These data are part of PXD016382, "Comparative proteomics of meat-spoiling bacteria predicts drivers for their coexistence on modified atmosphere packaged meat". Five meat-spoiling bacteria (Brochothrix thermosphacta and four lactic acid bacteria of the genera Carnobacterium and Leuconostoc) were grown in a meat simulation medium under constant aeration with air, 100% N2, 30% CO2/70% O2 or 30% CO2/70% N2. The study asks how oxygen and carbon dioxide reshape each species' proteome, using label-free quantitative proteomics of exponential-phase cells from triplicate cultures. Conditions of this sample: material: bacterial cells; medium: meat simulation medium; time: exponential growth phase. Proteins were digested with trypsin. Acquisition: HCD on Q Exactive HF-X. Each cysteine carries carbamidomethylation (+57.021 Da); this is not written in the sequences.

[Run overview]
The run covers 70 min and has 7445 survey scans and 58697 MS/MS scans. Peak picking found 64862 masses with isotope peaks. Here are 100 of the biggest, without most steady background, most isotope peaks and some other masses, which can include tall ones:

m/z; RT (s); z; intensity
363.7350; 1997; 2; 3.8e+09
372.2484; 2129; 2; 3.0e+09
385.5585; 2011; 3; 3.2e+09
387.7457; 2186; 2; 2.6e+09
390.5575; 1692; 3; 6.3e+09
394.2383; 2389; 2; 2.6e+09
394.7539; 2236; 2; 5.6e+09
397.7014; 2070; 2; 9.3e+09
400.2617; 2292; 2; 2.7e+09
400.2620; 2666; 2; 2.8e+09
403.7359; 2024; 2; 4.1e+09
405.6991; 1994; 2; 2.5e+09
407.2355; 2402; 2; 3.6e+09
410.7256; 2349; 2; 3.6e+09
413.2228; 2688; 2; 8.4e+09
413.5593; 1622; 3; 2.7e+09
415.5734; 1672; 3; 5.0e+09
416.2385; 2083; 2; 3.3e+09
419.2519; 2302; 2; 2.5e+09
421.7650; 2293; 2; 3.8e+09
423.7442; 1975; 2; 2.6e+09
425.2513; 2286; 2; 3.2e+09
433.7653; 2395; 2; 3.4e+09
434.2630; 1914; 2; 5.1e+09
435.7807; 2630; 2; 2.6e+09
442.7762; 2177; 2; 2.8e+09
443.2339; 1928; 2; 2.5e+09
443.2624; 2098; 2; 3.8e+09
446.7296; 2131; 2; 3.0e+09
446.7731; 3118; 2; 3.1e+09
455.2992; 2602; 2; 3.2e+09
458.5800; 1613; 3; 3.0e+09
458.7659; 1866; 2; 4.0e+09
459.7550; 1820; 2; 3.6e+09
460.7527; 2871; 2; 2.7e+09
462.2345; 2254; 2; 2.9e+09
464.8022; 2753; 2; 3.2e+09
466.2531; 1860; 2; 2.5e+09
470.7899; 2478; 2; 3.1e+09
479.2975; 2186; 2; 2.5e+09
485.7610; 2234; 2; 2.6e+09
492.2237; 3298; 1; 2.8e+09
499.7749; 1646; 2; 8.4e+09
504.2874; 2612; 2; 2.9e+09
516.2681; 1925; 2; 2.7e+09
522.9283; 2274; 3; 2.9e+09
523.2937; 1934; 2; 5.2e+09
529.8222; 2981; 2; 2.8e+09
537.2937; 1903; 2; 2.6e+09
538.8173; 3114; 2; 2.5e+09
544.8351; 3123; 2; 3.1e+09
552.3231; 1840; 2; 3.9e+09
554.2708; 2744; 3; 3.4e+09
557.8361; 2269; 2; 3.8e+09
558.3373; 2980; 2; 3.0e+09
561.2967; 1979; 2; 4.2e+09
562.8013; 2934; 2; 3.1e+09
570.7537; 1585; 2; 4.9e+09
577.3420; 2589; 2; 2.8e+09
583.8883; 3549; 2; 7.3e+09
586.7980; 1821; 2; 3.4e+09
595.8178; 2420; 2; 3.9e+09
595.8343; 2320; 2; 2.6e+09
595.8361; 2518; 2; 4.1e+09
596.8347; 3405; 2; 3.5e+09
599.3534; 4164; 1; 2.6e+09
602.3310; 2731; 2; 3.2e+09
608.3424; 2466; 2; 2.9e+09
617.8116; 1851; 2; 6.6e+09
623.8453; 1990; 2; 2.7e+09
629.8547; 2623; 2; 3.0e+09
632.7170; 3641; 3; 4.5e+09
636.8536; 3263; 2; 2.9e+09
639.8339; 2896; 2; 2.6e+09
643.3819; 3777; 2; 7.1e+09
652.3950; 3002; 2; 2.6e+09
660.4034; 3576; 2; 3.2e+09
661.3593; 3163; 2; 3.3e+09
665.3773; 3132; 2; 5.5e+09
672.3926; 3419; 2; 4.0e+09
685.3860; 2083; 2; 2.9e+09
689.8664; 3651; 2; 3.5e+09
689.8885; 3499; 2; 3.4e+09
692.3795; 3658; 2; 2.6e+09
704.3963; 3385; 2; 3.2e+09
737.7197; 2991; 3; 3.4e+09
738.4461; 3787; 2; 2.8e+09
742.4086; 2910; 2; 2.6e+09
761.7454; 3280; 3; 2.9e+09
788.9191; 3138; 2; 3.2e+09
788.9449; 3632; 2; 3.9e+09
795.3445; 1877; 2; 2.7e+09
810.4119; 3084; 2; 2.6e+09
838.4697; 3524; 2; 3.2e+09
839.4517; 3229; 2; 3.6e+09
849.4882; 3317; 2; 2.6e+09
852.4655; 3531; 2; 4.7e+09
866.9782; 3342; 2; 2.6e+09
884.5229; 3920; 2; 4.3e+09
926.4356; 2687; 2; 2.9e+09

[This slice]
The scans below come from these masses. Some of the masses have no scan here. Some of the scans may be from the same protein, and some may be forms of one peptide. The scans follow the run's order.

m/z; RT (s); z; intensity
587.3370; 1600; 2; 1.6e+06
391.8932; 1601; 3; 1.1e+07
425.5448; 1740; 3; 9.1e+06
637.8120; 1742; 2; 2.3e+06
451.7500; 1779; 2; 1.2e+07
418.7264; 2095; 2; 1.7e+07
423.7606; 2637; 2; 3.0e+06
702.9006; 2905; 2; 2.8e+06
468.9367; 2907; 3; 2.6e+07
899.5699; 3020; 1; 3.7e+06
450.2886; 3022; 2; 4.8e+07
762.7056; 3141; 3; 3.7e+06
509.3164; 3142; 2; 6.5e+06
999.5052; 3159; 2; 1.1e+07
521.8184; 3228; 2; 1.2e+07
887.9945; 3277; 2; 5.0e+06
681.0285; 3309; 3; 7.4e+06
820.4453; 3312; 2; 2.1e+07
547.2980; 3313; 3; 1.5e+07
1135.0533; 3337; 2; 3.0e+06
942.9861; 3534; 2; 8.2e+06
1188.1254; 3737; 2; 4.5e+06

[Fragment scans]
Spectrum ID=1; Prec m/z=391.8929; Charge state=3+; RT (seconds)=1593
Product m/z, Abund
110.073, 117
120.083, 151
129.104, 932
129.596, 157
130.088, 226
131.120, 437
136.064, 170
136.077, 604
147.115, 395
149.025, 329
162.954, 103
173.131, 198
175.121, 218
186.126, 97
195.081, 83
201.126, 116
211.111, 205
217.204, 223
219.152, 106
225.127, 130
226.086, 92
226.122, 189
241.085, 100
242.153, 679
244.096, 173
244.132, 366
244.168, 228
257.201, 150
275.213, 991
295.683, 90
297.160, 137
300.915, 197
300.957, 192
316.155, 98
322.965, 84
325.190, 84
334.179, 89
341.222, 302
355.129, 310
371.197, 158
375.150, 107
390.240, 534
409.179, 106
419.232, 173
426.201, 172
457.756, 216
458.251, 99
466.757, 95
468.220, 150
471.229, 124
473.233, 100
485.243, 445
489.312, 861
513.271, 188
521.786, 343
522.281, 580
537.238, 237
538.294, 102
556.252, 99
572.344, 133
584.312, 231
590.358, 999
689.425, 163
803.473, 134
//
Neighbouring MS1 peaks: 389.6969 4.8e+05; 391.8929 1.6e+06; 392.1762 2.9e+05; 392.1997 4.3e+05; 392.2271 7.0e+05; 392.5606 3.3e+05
ID: LQENVTVDKK
P(correct): 99%
Source protein: Cobalt ABC transporter ATP-binding protein (CNY62_07715, A0A1D2LWQ2)
Annotation: 129.104 [y1-H2O+], 129.596 [y2-NH3++], 130.088 [y1-NH3+], 147.115 [y1+], 173.131 [internal VT-CO], 201.126 [internal VT], 225.127 [b2-NH3+], 226.086 [internal EN-H2O], 242.153 [b2+], 244.096 [internal EN], 244.132 [internal DK], 257.201 [y2-H2O+], 275.213 [y2+], 295.683 [y5++], 316.155 [internal TVD], 371.197 [b3+], 390.240 [y3+], 457.756 [y8-H2O++], 458.251 [y8-NH3++], 468.220 [b4-NH3+], 471.229 [internal QENV], 485.243 [b4+], 489.312 [y4+], 521.786 [y9-H2O++], 522.281 [y9-NH3++], 572.344 [y5-H2O+], 584.312 [b5+], 590.358 [y5+], 689.425 [y6+], 803.473 [y7+]

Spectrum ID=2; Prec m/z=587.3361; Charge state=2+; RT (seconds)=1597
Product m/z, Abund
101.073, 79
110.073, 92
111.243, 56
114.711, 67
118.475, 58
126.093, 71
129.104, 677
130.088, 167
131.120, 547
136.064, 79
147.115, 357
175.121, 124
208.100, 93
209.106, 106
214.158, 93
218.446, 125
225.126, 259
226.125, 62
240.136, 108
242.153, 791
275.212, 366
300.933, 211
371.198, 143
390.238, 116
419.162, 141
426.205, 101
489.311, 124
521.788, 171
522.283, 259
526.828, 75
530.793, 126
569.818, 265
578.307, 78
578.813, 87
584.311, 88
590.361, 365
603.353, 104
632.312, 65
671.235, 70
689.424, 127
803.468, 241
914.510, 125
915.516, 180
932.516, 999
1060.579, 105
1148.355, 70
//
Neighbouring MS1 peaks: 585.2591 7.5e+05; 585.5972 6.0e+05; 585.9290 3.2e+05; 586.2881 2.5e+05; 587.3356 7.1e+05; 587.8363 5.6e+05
Same neutral mass as scan 1, in a different charge state and at about the same time. Shared peaks include that scan's b5+, y1+, y2+, y3+, y4+, y5+, y6+ and y7+.
ID: LQENVTVDKK
P(correct): 99%
Source protein: Cobalt ABC transporter ATP-binding protein (CNY62_07715, A0A1D2LWQ2)
Annotation: 101.073 [Q immonium], 129.104 [y1-H2O+], 130.088 [y1-NH3+], 147.115 [y1+], 214.158 [a2+], 225.126 [b2-NH3+], 242.153 [b2+], 275.212 [y2+], 371.198 [b3+], 390.238 [y3+], 489.311 [y4+], 521.788 [y9-H2O++], 522.283 [y9-NH3++], 530.793 [y9++], 584.311 [b5+], 590.361 [y5+], 689.424 [y6+], 803.468 [y7+], 914.510 [y8-H2O+], 932.516 [y8+], 1060.579 [y9+]

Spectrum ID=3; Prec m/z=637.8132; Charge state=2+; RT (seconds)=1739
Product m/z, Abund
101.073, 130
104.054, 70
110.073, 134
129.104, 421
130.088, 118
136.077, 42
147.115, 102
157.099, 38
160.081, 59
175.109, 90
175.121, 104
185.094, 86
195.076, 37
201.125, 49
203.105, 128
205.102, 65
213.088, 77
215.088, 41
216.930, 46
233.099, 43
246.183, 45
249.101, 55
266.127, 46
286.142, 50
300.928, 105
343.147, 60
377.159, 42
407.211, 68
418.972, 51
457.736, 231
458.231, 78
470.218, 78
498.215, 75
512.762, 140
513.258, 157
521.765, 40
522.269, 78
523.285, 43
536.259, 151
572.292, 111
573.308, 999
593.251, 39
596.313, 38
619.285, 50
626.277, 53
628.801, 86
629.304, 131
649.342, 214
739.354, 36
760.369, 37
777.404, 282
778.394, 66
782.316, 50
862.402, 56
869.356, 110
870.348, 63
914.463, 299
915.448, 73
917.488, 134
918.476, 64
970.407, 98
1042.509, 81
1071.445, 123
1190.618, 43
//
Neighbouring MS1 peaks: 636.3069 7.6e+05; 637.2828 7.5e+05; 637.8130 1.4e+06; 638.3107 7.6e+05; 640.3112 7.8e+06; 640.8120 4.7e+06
ID: MTQHQIEMTR
P(correct): 99%
Source protein: 2-succinyl-5-enolpyruvyl-6-hydroxy-3-cyclohexene-1-carboxylate synthase (menD, A0A1D2LSD9)
Annotation: 101.073 [Q immonium], 104.054 [M immonium], 110.073 [H immonium], 175.121 [y1+], 205.102 [a2+], 215.088 [b2-H2O+], 233.099 [b2+], 343.147 [b3-H2O+], 407.211 [y3+], 457.736 [y7++], 498.215 [b4+], 512.762 [y8-H2O++], 513.258 [y8-NH3++], 521.765 [y8++], 536.259 [y4+], 572.292 [y9++], 626.277 [b5+], 628.801 [precursor-H2O++], 629.304 [precursor-NH3++], 649.342 [y5+], 739.354 [b6+], 760.369 [y6-NH3+], 777.404 [y6+], 914.463 [y7+], 1042.509 [y8+]

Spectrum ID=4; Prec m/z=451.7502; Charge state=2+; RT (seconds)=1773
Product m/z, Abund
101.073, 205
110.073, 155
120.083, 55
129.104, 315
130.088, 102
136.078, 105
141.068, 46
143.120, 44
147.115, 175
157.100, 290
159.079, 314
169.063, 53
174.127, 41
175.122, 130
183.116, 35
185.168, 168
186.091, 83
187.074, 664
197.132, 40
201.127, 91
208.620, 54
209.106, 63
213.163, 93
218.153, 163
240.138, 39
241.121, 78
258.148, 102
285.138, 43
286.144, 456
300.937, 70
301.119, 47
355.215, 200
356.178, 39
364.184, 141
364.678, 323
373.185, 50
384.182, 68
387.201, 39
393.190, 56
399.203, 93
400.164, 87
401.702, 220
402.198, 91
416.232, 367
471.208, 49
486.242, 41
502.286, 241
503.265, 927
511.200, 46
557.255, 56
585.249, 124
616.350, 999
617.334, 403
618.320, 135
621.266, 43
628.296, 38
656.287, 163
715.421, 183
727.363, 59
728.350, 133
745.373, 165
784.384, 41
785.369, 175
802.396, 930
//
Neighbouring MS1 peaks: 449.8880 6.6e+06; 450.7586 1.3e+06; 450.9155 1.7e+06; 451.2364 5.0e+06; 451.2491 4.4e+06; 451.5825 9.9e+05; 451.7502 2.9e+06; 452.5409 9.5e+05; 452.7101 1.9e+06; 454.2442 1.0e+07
ID: DAVISPGSR as its M+1 isotope
P(correct): 99%
Source protein: 2-succinyl-5-enolpyruvyl-6-hydroxy-3-cyclohexene-1-carboxylate synthase (menD, A0A1D2LSD9)
Annotation: 159.079 [a2+], 169.063 [b2-H2O+], 175.122 [y1+], 187.074 [b2+], 208.620 [y4++], 258.148 [a3+], 286.144 [b3+], 399.203 [y4-NH3+], 416.232 [y4+], 486.242 [y5-NH3+], 503.265 [y5+], 616.350 [y6+], 715.421 [y7+]

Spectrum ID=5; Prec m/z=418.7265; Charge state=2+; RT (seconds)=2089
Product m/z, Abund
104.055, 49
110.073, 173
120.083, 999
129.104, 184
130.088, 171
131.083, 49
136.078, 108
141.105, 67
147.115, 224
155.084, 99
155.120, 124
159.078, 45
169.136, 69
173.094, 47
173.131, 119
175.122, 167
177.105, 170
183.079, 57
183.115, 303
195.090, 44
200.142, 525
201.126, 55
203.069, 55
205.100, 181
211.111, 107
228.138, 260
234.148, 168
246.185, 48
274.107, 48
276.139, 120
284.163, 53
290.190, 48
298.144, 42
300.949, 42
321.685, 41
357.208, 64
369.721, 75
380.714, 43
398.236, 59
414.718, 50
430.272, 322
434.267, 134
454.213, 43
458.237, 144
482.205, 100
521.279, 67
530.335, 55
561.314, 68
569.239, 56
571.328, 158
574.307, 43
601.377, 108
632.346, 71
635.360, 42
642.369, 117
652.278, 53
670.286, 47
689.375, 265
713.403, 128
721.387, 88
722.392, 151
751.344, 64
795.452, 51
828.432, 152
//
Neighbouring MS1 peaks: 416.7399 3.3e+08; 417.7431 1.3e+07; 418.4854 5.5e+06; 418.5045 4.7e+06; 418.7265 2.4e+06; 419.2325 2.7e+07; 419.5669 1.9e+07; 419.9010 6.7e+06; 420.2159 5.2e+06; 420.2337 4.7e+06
ID: FGAMPVSK
P(correct): 99%
Source protein: 2-succinyl-5-enolpyruvyl-6-hydroxy-3-cyclohexene-1-carboxylate synthase (menD, A0A1D2LSD9)
Annotation: 104.055 [M immonium], 120.083 [F immonium], 129.104 [y1-H2O+], 130.088 [y1-NH3+], 147.115 [y1+], 177.105 [a2+], 205.100 [b2+], 234.148 [y2+], 276.139 [b3+], 284.163 [internal PVS], 430.272 [y4+], 561.314 [y5+], 689.375 [y7+]

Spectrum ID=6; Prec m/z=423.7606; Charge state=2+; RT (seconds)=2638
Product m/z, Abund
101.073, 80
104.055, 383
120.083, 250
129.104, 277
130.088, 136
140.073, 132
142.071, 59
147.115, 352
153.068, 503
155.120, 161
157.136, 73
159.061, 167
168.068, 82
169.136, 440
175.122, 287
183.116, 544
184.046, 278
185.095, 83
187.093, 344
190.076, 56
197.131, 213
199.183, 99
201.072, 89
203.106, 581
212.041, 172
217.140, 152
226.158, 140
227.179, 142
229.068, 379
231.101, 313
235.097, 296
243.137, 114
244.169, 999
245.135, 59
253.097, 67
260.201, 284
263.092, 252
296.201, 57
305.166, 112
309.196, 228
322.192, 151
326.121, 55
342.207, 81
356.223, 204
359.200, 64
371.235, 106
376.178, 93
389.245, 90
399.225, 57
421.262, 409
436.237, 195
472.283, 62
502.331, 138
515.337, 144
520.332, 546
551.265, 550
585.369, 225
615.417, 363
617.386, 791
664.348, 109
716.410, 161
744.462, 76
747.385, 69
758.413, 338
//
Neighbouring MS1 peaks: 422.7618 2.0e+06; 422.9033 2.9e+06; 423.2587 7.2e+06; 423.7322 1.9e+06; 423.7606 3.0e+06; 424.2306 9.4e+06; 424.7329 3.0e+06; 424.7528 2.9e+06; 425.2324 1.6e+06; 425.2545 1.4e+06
ID: TELLEIK as its M+1 isotope
P(correct): 99%
Source protein: Fatty acid-binding protein DegV (BTBSAS_20165, A0A1D2LSL7)
Annotation: 129.104 [y1-H2O+], 130.088 [y1-NH3+], 147.115 [y1+], 203.106 [a2+], 231.101 [b2+], 260.201 [y2+], 371.235 [y3-H2O+], 389.245 [y3+], 502.331 [y4+], 615.417 [y5+], 744.462 [y6+]

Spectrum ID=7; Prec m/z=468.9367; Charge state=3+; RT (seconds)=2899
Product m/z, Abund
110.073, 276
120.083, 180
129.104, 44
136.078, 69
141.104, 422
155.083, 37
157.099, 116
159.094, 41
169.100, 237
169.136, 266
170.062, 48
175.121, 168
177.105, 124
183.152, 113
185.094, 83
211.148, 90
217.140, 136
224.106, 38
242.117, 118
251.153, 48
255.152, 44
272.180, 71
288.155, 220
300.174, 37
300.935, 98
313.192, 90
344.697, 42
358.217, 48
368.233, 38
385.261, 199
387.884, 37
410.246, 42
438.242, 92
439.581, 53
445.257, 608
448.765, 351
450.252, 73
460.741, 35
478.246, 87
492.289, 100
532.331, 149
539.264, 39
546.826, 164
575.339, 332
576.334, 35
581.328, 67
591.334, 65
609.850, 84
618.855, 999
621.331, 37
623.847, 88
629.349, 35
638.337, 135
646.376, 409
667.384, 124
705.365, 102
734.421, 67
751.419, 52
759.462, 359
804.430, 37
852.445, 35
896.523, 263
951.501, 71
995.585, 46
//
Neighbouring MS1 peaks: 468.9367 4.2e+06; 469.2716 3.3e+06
ID: APSGPVHLNFPLR
P(correct): 99%
Source protein: 2-succinyl-5-enolpyruvyl-6-hydroxy-3-cyclohexene-1-carboxylate synthase (menD, A0A1D2LSD9)
Annotation: 110.073 [H immonium], 120.083 [F immonium], 141.104 [a2+], 155.083 [internal GP], 157.099 [internal PS-CO], 169.100 [b2+], 175.121 [y1+], 183.152 [internal PL-CO], 185.094 [internal PS], 211.148 [internal PL], 224.106 [internal PSG-H2O], 242.117 [internal PSG], 251.153 [internal HL], 358.217 [internal FPL], 368.233 [y3-NH3+], 385.261 [y3+], 438.242 [internal PSGPV], 445.257 [y12+++], 448.765 [y7++], 532.331 [y4+], 546.826 [y9++], 575.339 [y10++], 609.850 [y11-H2O++], 618.855 [y11++], 629.349 [y5-NH3+], 646.376 [y5+], 667.384 [y12++], 759.462 [y6+], 896.523 [y7+], 995.585 [y8+]

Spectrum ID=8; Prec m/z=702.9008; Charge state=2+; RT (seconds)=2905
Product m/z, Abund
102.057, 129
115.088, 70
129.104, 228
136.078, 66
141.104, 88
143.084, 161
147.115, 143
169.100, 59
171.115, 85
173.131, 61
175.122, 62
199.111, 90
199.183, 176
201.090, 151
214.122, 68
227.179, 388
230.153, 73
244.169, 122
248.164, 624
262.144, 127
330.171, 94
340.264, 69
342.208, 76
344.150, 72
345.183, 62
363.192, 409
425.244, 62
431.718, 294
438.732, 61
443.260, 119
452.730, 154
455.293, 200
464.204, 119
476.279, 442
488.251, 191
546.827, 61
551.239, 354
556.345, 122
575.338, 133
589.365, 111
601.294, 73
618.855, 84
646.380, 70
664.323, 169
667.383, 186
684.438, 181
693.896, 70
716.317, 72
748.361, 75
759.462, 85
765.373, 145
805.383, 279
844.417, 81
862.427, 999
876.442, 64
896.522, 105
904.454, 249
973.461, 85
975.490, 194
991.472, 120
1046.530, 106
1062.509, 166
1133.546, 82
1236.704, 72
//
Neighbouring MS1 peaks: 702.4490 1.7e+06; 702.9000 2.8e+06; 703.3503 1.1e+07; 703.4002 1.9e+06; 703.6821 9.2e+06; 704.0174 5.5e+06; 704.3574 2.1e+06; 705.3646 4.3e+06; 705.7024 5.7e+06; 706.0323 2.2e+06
Same neutral mass as scan 7, in a different charge state and at about the same time. Shared peaks include scan 7's y1+, y5+, y6+, y7+, y9++, y10++, y11++ and y12++.
ID: APSGPVHLNFPLR
P(correct): 90%
Source protein: 2-succinyl-5-enolpyruvyl-6-hydroxy-3-cyclohexene-1-carboxylate synthase (menD, A0A1D2LSD9)
Annotation: 141.104 [a2+], 169.100 [b2+], 175.122 [y1+], 546.827 [y9++], 575.338 [y10++], 618.855 [y11++], 646.380 [y5+], 667.383 [y12++], 693.896 [precursor-H2O++], 759.462 [y6+], 896.522 [y7+], 1236.704 [y11+]

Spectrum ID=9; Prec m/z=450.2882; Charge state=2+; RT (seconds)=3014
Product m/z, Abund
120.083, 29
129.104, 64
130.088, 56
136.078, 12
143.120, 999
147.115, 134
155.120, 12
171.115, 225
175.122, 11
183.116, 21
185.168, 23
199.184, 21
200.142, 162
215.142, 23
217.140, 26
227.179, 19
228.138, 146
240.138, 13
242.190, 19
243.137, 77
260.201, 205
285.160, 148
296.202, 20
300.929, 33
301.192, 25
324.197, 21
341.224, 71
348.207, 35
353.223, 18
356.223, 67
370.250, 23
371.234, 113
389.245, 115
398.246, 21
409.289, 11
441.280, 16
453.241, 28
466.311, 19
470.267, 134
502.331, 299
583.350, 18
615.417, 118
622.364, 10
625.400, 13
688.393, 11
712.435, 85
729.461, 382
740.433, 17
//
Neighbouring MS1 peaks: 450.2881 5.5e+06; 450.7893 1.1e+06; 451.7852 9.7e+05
ID: GLNIIEIK
P(correct): 99%
Source protein: 2-succinyl-5-enolpyruvyl-6-hydroxy-3-cyclohexene-1-carboxylate synthase (menD, A0A1D2LSD9)
Annotation: 129.104 [y1-H2O+], 130.088 [y1-NH3+], 143.120 [a2+], 147.115 [y1+], 171.115 [b2+], 199.184 [internal II-CO], 200.142 [internal LN-CO], 215.142 [internal IE-CO], 227.179 [internal II], 228.138 [internal LN], 242.190 [y2-H2O+], 243.137 [internal IE], 260.201 [y2+], 285.160 [b3+], 341.224 [internal LNI], 356.223 [internal IIE], 370.250 [a4+], 371.234 [y3-H2O+], 389.245 [y3+], 398.246 [b4+], 441.280 [precursor-H2O++], 470.267 [internal NIIE], 502.331 [y4+], 615.417 [y5+], 622.364 [b6-H2O+], 712.435 [y6-NH3+], 729.461 [y6+]

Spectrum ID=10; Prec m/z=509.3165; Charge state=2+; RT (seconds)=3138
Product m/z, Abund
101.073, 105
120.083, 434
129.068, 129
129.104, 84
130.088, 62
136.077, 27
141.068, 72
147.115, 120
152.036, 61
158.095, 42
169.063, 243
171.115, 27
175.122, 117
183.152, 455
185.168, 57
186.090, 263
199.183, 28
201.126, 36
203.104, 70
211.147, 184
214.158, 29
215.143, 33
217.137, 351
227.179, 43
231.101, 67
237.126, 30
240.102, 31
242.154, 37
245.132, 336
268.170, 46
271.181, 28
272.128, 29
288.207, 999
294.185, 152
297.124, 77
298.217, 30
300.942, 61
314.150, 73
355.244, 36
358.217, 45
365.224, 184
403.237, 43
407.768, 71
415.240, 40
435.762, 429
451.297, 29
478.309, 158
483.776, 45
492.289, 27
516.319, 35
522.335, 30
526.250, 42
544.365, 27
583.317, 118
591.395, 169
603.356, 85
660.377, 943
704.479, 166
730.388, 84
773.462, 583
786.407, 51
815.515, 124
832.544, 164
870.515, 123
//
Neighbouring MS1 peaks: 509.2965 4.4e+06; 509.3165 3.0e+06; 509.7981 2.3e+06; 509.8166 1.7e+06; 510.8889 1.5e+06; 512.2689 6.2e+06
ID: GQQLLLAFK
P(correct): 99%
Source protein: Fatty acid-binding protein DegV (BTBSAS_20165, A0A1D2LSL7)
Annotation: 101.073 [Q immonium], 120.083 [F immonium], 129.104 [y1-H2O+], 130.088 [y1-NH3+], 147.115 [y1+], 158.095 [a2+], 169.063 [b2-NH3+], 186.090 [b2+], 294.185 [y2+], 297.124 [b3-NH3+], 298.217 [internal LLA], 314.150 [b3+], 365.224 [y3+], 478.309 [y4+], 591.395 [y5+], 704.479 [y6+], 815.515 [y7-NH3+], 832.544 [y7+]
Probable second peptide in the scan: FPIGSIDIR, charge 2, m/z 509.30; its peaks: 175.122 [y1+], 245.132 [b2+], 288.207 [y2+], 358.217 [b3+], 403.237 [y3+], 415.240 [b4+], 516.319 [y4+], 603.356 [y5+], 660.377 [y6+], 730.388 [b7+], 773.462 [y7+], 870.515 [y8+]

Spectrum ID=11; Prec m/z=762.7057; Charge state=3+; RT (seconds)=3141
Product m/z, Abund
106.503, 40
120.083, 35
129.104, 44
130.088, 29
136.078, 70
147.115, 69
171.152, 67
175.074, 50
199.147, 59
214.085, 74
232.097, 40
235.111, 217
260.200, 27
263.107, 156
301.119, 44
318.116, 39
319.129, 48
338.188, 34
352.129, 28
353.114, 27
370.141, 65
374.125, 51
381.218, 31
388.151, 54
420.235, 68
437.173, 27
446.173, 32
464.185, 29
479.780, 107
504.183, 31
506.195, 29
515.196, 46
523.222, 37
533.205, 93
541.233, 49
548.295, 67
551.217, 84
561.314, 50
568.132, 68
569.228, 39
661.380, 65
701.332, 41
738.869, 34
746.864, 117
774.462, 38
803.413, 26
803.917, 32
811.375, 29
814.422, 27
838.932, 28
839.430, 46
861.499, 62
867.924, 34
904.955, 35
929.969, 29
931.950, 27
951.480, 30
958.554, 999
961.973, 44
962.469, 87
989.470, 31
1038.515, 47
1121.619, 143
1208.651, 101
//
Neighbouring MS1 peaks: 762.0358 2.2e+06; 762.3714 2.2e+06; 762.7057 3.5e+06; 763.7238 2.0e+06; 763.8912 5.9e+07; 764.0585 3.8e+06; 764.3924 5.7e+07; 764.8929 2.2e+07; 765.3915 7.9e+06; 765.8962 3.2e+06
ID: DFVDMALPEDRPEM[+15.9949]LQYAK as its M+2 isotope
P(correct): 85%
Next best: none of these - 15%
Source protein: 2-succinyl-5-enolpyruvyl-6-hydroxy-3-cyclohexene-1-carboxylate synthase (menD, A0A1D2LSD9)
Annotation: 120.083 [F immonium], 129.104 [y1-H2O+], 130.088 [y1-NH3+], 136.078 [Y immonium], 147.115 [y1+], 235.111 [a2+], 263.107 [b2+], 381.218 [y3+], 746.864 [y12++], 803.413 [y13++], 803.917 [y13++ iso1], 838.932 [y14++], 839.430 [y14++ iso1], 929.969 [y16-CH4SO++], 961.973 [y16++], 962.469 [y16++ iso1]

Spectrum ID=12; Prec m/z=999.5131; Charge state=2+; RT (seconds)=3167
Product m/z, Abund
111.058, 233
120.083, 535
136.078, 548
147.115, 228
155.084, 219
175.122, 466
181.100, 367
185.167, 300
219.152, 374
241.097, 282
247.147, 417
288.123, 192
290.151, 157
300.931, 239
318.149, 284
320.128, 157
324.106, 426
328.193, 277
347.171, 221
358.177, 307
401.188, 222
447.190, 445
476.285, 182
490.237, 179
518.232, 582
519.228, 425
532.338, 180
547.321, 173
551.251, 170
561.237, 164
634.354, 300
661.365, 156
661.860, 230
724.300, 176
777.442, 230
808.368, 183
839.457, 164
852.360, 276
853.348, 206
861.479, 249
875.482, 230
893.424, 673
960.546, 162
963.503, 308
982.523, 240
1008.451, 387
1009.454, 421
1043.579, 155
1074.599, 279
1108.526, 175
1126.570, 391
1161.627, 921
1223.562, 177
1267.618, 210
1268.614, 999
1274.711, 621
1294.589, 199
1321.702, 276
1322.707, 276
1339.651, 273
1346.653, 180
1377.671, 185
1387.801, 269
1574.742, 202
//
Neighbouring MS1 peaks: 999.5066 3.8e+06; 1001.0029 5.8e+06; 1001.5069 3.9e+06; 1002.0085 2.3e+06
ID: YCSEALLSNVNLSATEVK
P(correct): 90%
Source protein: Fatty acid-binding protein DegV (BTBSAS_20165, A0A1D2LSL7)
Annotation: 136.078 [Y immonium], 147.115 [y1+], 288.123 [internal SEA], 324.106 [b2+], 547.321 [y5+], 634.354 [y6+], 724.300 [b6+], 861.479 [y8+], 960.546 [y9+], 1074.599 [y10+], 1161.627 [y11+], 1274.711 [y12+], 1346.653 [b12-H2O+], 1387.801 [y13+]

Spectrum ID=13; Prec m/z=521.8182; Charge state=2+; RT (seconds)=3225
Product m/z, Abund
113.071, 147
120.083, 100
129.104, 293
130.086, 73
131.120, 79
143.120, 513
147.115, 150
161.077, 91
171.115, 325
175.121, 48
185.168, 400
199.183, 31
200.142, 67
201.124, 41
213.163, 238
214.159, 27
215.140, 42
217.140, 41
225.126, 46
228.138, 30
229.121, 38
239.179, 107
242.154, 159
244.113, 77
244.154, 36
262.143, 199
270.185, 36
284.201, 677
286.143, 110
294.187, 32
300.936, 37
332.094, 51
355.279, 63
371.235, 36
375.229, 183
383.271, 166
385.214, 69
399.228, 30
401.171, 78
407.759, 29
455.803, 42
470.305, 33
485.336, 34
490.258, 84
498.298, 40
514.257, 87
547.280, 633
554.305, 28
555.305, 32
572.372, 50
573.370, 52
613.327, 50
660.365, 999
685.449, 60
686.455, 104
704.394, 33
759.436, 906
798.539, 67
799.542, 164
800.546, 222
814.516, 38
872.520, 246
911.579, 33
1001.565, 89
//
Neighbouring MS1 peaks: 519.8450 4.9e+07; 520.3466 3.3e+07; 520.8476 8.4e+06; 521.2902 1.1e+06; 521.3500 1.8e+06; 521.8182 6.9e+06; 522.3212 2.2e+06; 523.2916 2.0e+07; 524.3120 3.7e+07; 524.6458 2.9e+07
ID: GLIVIGDLDK
P(correct): 99%
Source protein: 2-succinyl-5-enolpyruvyl-6-hydroxy-3-cyclohexene-1-carboxylate synthase (menD, A0A1D2LSD9)
Annotation: 129.104 [y1-H2O+], 130.086 [y1-NH3+], 143.120 [a2+], 147.115 [y1+], 171.115 [b2+], 185.168 [internal IV-CO], 201.124 [internal DL-CO], 213.163 [internal IV], 229.121 [internal DL], 262.143 [y2+], 270.185 [internal VIG], 284.201 [b3+], 286.143 [internal IGD], 375.229 [y3+], 383.271 [b4+], 385.214 [internal VIGD], 399.228 [internal IGDL], 401.171 [internal GDLD], 490.258 [y4+], 547.280 [y5+], 660.365 [y6+], 759.436 [y7+], 872.520 [y8+]

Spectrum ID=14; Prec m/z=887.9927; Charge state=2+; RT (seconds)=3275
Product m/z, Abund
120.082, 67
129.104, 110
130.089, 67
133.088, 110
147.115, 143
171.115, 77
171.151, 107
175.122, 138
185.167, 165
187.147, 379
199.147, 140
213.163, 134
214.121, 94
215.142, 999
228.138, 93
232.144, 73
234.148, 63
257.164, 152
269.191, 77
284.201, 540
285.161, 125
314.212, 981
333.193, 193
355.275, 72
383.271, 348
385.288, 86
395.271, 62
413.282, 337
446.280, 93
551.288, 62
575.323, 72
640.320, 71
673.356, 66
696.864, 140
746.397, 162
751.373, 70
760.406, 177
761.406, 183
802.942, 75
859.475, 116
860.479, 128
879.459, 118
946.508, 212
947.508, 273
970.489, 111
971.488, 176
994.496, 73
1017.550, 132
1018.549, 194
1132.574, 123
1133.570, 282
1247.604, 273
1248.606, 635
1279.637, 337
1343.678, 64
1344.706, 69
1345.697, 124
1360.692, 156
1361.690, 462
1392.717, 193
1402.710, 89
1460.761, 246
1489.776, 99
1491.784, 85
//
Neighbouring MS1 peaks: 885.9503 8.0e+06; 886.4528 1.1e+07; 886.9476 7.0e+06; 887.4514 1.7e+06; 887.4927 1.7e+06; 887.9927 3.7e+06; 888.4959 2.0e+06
Against scan 13, this peptide measures about 732.35 Da heavier. The peaks in common include that scan's b2+, b3+, b4+ and y1+. Moved by the same mass: that scan's y2+ to 994.496 (y9+ here), y5+ to 1279.637 (y12+ here), y6+ to 1392.717 (y13+ here), y7+ to 1491.784 (y14+ here).
ID: GLIVIGDLDKAEGFAEK
P(correct): 99%
Source protein: 2-succinyl-5-enolpyruvyl-6-hydroxy-3-cyclohexene-1-carboxylate synthase (menD, A0A1D2LSD9)
Annotation: 120.082 [F immonium], 129.104 [y1-H2O+], 130.089 [y1-NH3+], 147.115 [y1+], 171.115 [b2+], 284.201 [b3+], 355.275 [a4+], 383.271 [b4+], 551.288 [y5+], 640.320 [y12++], 696.864 [y13++], 746.397 [y14++], 751.373 [y7+], 802.942 [y15++], 859.475 [y16++], 879.459 [y8+], 994.496 [y9+], 1279.637 [y12+], 1392.717 [y13+], 1491.784 [y14+]
Probable second peptide in the scan: TLVVIDDASVNAEISAR, charge 2, m/z 886.99; its peaks: 175.122 [y1+], 215.142 [b2+], 314.212 [b3+], 333.193 [y3+], 413.282 [b4+], 446.280 [y4+], 575.323 [y5+], 760.406 [y7+], 946.508 [y9+], 1017.550 [y10+], 1132.574 [y11+], 1247.604 [y12+], 1360.692 [y13+]

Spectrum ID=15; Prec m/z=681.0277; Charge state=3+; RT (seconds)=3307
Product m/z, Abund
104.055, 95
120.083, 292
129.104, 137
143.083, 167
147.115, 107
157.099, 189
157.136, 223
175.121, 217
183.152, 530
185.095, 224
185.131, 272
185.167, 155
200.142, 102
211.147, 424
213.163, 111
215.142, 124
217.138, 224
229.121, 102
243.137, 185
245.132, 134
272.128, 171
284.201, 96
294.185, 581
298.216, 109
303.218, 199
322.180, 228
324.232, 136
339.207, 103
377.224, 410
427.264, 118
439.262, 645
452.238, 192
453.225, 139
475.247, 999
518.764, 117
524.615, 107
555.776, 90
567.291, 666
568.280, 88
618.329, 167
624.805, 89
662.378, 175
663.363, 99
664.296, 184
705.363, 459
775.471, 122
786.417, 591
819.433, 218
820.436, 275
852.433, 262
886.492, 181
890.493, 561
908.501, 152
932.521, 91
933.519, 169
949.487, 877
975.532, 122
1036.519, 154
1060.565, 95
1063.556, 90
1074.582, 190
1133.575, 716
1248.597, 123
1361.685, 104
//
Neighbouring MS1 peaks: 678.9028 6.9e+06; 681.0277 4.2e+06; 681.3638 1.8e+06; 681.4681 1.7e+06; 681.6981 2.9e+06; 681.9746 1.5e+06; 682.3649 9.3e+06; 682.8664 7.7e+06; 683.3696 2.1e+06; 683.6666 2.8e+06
ID: QPLMPILDPSPFSGEEKR
P(correct): 99%
Source protein: 2-succinyl-5-enolpyruvyl-6-hydroxy-3-cyclohexene-1-carboxylate synthase (menD, A0A1D2LSD9)
Annotation: 104.055 [M immonium], 120.083 [F immonium], 157.099 [internal PS-CO], 175.121 [y1+], 183.152 [internal PL-CO], 185.095 [internal PS], 211.147 [internal PL], 217.138 [internal PF-CO], 229.121 [internal LD], 245.132 [internal PF], 303.218 [y2+], 322.180 [b3-NH3+], 324.232 [internal PIL], 339.207 [b3+], 439.262 [internal PILD], 452.238 [b4-H2O+], 453.225 [b4-NH3+], 475.247 [y8++], 518.764 [y9++], 567.291 [y10++], 618.329 [y5+], 624.805 [y11++], 662.378 [b6-H2O+], 663.363 [b6-NH3+], 705.363 [y6+], 775.471 [b7-H2O+], 786.417 [y14++], 852.433 [y7+], 890.493 [b8-H2O+], 908.501 [b8+], 949.487 [y8+], 1036.519 [y9+], 1074.582 [b10-H2O+], 1133.575 [y10+], 1248.597 [y11+], 1361.685 [y12+]
Probable second peptide in the scan: AILELGGVADVSSK, charge 2, m/z 679.89; its peaks: 147.115 [y1+], 185.131 [b2+], 298.216 [b3+], 427.264 [b4+], 819.433 [y9+], 932.521 [y10+]

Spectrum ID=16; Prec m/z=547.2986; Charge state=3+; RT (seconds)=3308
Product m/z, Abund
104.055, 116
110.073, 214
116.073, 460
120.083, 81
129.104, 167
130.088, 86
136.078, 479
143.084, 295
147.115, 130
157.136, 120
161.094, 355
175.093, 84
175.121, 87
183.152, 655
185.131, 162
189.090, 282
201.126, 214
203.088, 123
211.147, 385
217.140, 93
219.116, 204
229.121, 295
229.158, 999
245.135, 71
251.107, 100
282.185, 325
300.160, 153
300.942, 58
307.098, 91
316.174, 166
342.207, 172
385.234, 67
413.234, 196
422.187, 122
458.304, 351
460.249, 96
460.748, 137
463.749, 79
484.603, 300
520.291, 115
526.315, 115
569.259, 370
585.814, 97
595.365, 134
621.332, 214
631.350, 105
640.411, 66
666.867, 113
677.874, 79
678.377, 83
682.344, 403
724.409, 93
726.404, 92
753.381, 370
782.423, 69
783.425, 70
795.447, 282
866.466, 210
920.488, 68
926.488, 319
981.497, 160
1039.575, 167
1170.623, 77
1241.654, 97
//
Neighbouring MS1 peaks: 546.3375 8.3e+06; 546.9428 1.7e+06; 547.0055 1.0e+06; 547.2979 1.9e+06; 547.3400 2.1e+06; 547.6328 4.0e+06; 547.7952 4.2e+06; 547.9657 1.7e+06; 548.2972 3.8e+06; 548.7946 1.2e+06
ID: STPLAMLMAEHPTLK
P(correct): 99%
Source protein: 2-succinyl-5-enolpyruvyl-6-hydroxy-3-cyclohexene-1-carboxylate synthase (menD, A0A1D2LSD9)
Annotation: 104.055 [M immonium], 110.073 [H immonium], 129.104 [y1-H2O+], 130.088 [y1-NH3+], 147.115 [y1+], 161.094 [a2+], 189.090 [b2+], 282.185 [internal PLA], 316.174 [internal LAM], 458.304 [y4+], 463.749 [y8++], 484.603 [y13+++], 520.291 [y9++], 526.315 [internal PLAML], 585.814 [y10++], 595.365 [y5+], 621.332 [y11++], 677.874 [y12++], 678.377 [y12++ iso1], 724.409 [y6+], 726.404 [y13++], 795.447 [y7+], 926.488 [y8+], 1039.575 [y9+], 1170.623 [y10+], 1241.654 [y11+]
Probable second peptide in the scan: IDLALFSCR, charge 2, m/z 547.79; its peaks: 175.121 [y1+], 229.121 [b2+], 342.207 [b3+], 422.187 [y3+], 569.259 [y4+], 682.344 [y5+], 753.381 [y6+], 866.466 [y7+], 981.497 [y8+]

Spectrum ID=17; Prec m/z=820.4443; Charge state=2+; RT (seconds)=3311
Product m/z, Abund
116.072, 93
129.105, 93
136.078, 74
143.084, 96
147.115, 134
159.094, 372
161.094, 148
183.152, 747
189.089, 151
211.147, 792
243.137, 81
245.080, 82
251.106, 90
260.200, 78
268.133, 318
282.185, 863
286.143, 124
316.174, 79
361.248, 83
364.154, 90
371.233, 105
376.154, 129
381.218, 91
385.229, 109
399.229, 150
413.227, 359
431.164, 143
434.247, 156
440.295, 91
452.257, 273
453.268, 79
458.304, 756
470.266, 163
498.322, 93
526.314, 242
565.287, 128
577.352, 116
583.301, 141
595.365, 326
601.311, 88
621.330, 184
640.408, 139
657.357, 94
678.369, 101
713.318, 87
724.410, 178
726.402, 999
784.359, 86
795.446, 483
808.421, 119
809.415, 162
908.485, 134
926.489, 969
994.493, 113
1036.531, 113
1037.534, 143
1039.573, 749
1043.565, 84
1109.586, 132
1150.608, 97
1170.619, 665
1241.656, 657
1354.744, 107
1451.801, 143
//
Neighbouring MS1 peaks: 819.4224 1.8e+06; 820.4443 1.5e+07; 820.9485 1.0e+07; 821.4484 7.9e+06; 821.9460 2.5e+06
Same neutral mass as scan 16, at another charge and at about the same time. The peaks in common include scan 16's y6+, y7+, y8+, y9+, y10+, y11+, y11++ and y13++.
ID: STPLAMLMAEHPTLK
P(correct): 99%
Source protein: 2-succinyl-5-enolpyruvyl-6-hydroxy-3-cyclohexene-1-carboxylate synthase (menD, A0A1D2LSD9)
Annotation: 129.105 [y1-H2O+], 147.115 [y1+], 161.094 [a2+], 183.152 [internal PL-CO], 189.089 [b2+], 211.147 [internal PL], 260.200 [y2+], 268.133 [b3-H2O+], 282.185 [internal PLA], 286.143 [b3+], 316.174 [internal LAM], 361.248 [y3+], 371.233 [a4+], 381.218 [b4-H2O+], 399.229 [b4+], 413.227 [internal PLAM], 440.295 [y4-H2O+], 452.257 [b5-H2O+], 458.304 [y4+], 470.266 [b5+], 526.314 [internal PLAML], 577.352 [y5-H2O+], 583.301 [b6-H2O+], 595.365 [y5+], 601.311 [b6+], 621.330 [y11++], 657.357 [internal PLAMLM], 724.410 [y6+], 726.402 [y13++], 795.446 [y7+], 908.485 [y8-H2O+], 926.489 [y8+], 1039.573 [y9+], 1170.619 [y10+], 1241.656 [y11+], 1354.744 [y12+], 1451.801 [y13+]

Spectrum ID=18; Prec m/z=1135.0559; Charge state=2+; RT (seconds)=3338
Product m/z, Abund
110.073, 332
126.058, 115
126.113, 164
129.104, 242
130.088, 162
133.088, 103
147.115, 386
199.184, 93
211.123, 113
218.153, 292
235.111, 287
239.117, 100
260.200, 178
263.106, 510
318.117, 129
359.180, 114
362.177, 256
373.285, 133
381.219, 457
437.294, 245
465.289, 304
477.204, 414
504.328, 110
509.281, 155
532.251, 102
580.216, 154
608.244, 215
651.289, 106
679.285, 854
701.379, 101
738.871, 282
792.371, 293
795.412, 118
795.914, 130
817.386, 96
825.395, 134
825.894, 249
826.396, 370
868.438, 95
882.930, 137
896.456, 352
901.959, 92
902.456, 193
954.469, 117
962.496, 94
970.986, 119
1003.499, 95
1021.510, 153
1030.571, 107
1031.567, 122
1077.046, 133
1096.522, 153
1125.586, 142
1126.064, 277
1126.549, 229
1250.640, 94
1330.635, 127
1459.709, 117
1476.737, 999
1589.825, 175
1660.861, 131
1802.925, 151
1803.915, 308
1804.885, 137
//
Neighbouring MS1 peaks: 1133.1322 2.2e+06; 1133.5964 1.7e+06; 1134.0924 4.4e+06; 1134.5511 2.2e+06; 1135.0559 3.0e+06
ID: DFVDMALPEDRPEMLQYAK as its M+1 isotope
P(correct): 99%
Source protein: 2-succinyl-5-enolpyruvyl-6-hydroxy-3-cyclohexene-1-carboxylate synthase (menD, A0A1D2LSD9)
Annotation: 129.104 [y1-H2O+], 130.088 [y1-NH3+], 147.115 [y1+], 218.153 [y2+], 235.111 [a2+], 263.106 [b2+], 318.117 [internal DMA], 362.177 [b3+], 381.219 [y3+], 477.204 [b4+], 509.281 [y4+], 608.244 [b5+], 651.289 [a6+], 679.285 [b6+], 738.871 [y12++], 792.371 [b7+], 795.412 [y13++], 795.914 [y13++ iso1], 896.456 [y15++], 1003.499 [y17++], 1077.046 [y18++], 1250.640 [y10+], 1459.709 [y12-NH3+], 1476.737 [y12+], 1589.825 [y13+], 1660.861 [y14+]

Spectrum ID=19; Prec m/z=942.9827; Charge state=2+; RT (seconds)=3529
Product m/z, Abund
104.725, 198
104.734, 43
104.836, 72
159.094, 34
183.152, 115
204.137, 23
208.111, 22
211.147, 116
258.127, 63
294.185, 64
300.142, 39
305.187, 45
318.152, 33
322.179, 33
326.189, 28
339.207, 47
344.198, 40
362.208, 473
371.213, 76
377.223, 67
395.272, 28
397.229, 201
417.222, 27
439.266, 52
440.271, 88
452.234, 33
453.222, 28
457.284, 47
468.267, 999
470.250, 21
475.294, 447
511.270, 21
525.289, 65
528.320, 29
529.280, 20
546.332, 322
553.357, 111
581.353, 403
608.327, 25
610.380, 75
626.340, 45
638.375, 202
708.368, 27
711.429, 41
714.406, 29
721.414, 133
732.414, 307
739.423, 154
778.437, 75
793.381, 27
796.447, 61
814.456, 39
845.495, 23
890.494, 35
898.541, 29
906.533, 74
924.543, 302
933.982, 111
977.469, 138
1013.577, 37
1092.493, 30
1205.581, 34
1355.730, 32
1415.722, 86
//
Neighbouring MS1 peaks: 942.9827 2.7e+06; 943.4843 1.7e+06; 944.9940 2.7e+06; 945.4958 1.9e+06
Relative to scan 15, the neutral mass is about 156.11 Da lighter. The peaks in common include that scan's b3+. Shifted by that mass, divided by the ion's charge: that scan's y8+ to 793.381 (y7+ here), y10+ to 977.469 (y9+ here), y11+ to 1092.493 (y10+ here), y12+ to 1205.581 (y11+ here), y14++ to 708.368 (y13++ here).
ID: QPLMPILDPSPFSGEEK
P(correct): 90%
Source protein: 2-succinyl-5-enolpyruvyl-6-hydroxy-3-cyclohexene-1-carboxylate synthase (menD, A0A1D2LSD9)
Annotation: 208.111 [b2-H2O+], 322.179 [b3-NH3+], 339.207 [b3+], 452.234 [b4-H2O+], 453.222 [b4-NH3+], 470.250 [b4+], 708.368 [y13++], 793.381 [y7+], 890.494 [b8-H2O+], 933.982 [precursor-H2O++], 977.469 [y9+], 1092.493 [y10+], 1205.581 [y11+], 1415.722 [y13+]

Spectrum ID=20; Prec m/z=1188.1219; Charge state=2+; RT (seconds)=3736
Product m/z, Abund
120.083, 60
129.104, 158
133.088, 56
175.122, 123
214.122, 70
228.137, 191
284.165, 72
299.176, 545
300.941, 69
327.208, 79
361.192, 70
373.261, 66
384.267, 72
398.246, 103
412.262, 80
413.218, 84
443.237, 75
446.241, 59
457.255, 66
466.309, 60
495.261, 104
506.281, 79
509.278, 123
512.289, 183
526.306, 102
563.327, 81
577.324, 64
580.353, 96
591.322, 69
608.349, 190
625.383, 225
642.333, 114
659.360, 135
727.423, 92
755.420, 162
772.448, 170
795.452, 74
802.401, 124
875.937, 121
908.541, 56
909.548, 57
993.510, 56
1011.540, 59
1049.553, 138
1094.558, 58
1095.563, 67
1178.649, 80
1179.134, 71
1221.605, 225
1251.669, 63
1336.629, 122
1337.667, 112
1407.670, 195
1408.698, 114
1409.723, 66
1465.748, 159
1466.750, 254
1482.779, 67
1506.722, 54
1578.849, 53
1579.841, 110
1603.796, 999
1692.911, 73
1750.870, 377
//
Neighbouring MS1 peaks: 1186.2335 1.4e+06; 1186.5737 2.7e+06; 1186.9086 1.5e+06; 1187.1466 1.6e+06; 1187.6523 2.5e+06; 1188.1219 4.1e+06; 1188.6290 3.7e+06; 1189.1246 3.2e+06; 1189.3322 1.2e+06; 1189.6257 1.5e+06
ID: LNAINVFPVADGDTGSNLASLMR
P(correct): 99%
Source protein: Fatty acid-binding protein DegV (BTBSAS_20165, A0A1D2LSL7)
Annotation: 120.083 [F immonium], 175.122 [y1+], 214.122 [internal NV], 228.137 [b2+], 299.176 [b3+], 327.208 [internal INV], 361.192 [internal NVF], 384.267 [a4+], 398.246 [internal AINV], 412.262 [b4+], 413.218 [internal NAIN], 506.281 [y4+], 509.278 [b5-NH3+], 526.306 [b5+], 577.324 [y5+], 608.349 [b6-NH3+], 755.420 [b7-NH3+], 772.448 [b7+], 802.401 [y16++], 875.937 [y17++], 1049.553 [y10+], 1221.605 [y12+], 1336.629 [y13+], 1407.670 [y14+], 1409.723 [b14-H2O+], 1466.750 [b15-H2O+], 1603.796 [y16+], 1750.870 [y17+]

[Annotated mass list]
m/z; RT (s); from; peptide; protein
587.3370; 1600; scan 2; LQENVTVDKK; Cobalt ABC transporter ATP-binding protein (A0A1D2LWQ2)
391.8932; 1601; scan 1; LQENVTVDKK; Cobalt ABC transporter ATP-binding protein (A0A1D2LWQ2)
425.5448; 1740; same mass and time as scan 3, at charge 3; MTQHQIEMTR; menD
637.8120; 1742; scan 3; MTQHQIEMTR; menD
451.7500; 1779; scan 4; DAVISPGSR as its M+1 isotope; menD
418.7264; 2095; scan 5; FGAMPVSK; menD
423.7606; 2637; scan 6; TELLEIK as its M+1 isotope; Fatty acid-binding protein DegV (A0A1D2LSL7)
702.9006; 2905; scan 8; APSGPVHLNFPLR; menD
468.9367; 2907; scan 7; APSGPVHLNFPLR; menD
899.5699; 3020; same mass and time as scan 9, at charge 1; GLNIIEIK; menD
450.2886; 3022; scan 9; GLNIIEIK; menD
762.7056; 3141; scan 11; DFVDMALPEDRPEM[+15.9949]LQYAK as its M+2 isotope; menD
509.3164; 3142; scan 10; GQQLLLAFK; Fatty acid-binding protein DegV (A0A1D2LSL7)
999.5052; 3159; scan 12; YCSEALLSNVNLSATEVK; Fatty acid-binding protein DegV (A0A1D2LSL7)
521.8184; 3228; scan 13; GLIVIGDLDK; menD
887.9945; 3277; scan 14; GLIVIGDLDKAEGFAEK; menD
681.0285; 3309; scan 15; QPLMPILDPSPFSGEEKR; menD
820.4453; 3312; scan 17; STPLAMLMAEHPTLK; menD
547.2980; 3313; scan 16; STPLAMLMAEHPTLK; menD
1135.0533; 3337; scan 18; DFVDMALPEDRPEMLQYAK as its M+1 isotope; menD
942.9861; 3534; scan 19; QPLMPILDPSPFSGEEK; menD
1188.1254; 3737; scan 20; LNAINVFPVADGDTGSNLASLMR; Fatty acid-binding protein DegV (A0A1D2LSL7)

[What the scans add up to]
- Scans 3, 4, 5, 7, 8, 9, 11, 13, 14, 15, 16, 17, 18 and 19: 11 peptides of 2-succinyl-5-enolpyruvyl-6-hydroxy-3-cyclohexene-1-carboxylate synthase (menD, A0A1D2LSD9). These scans cover residues 1-10, 26-49, 133-151, 164-194, 223-239, 294-301 and 548-555 of its 581 residues.
- Scans 6, 10, 12 and 20: 4 peptides of Fatty acid-binding protein DegV (BTBSAS_20165, A0A1D2LSL7). These scans cover residues 2-17, 30-52 and 238-255 of its 603 residues.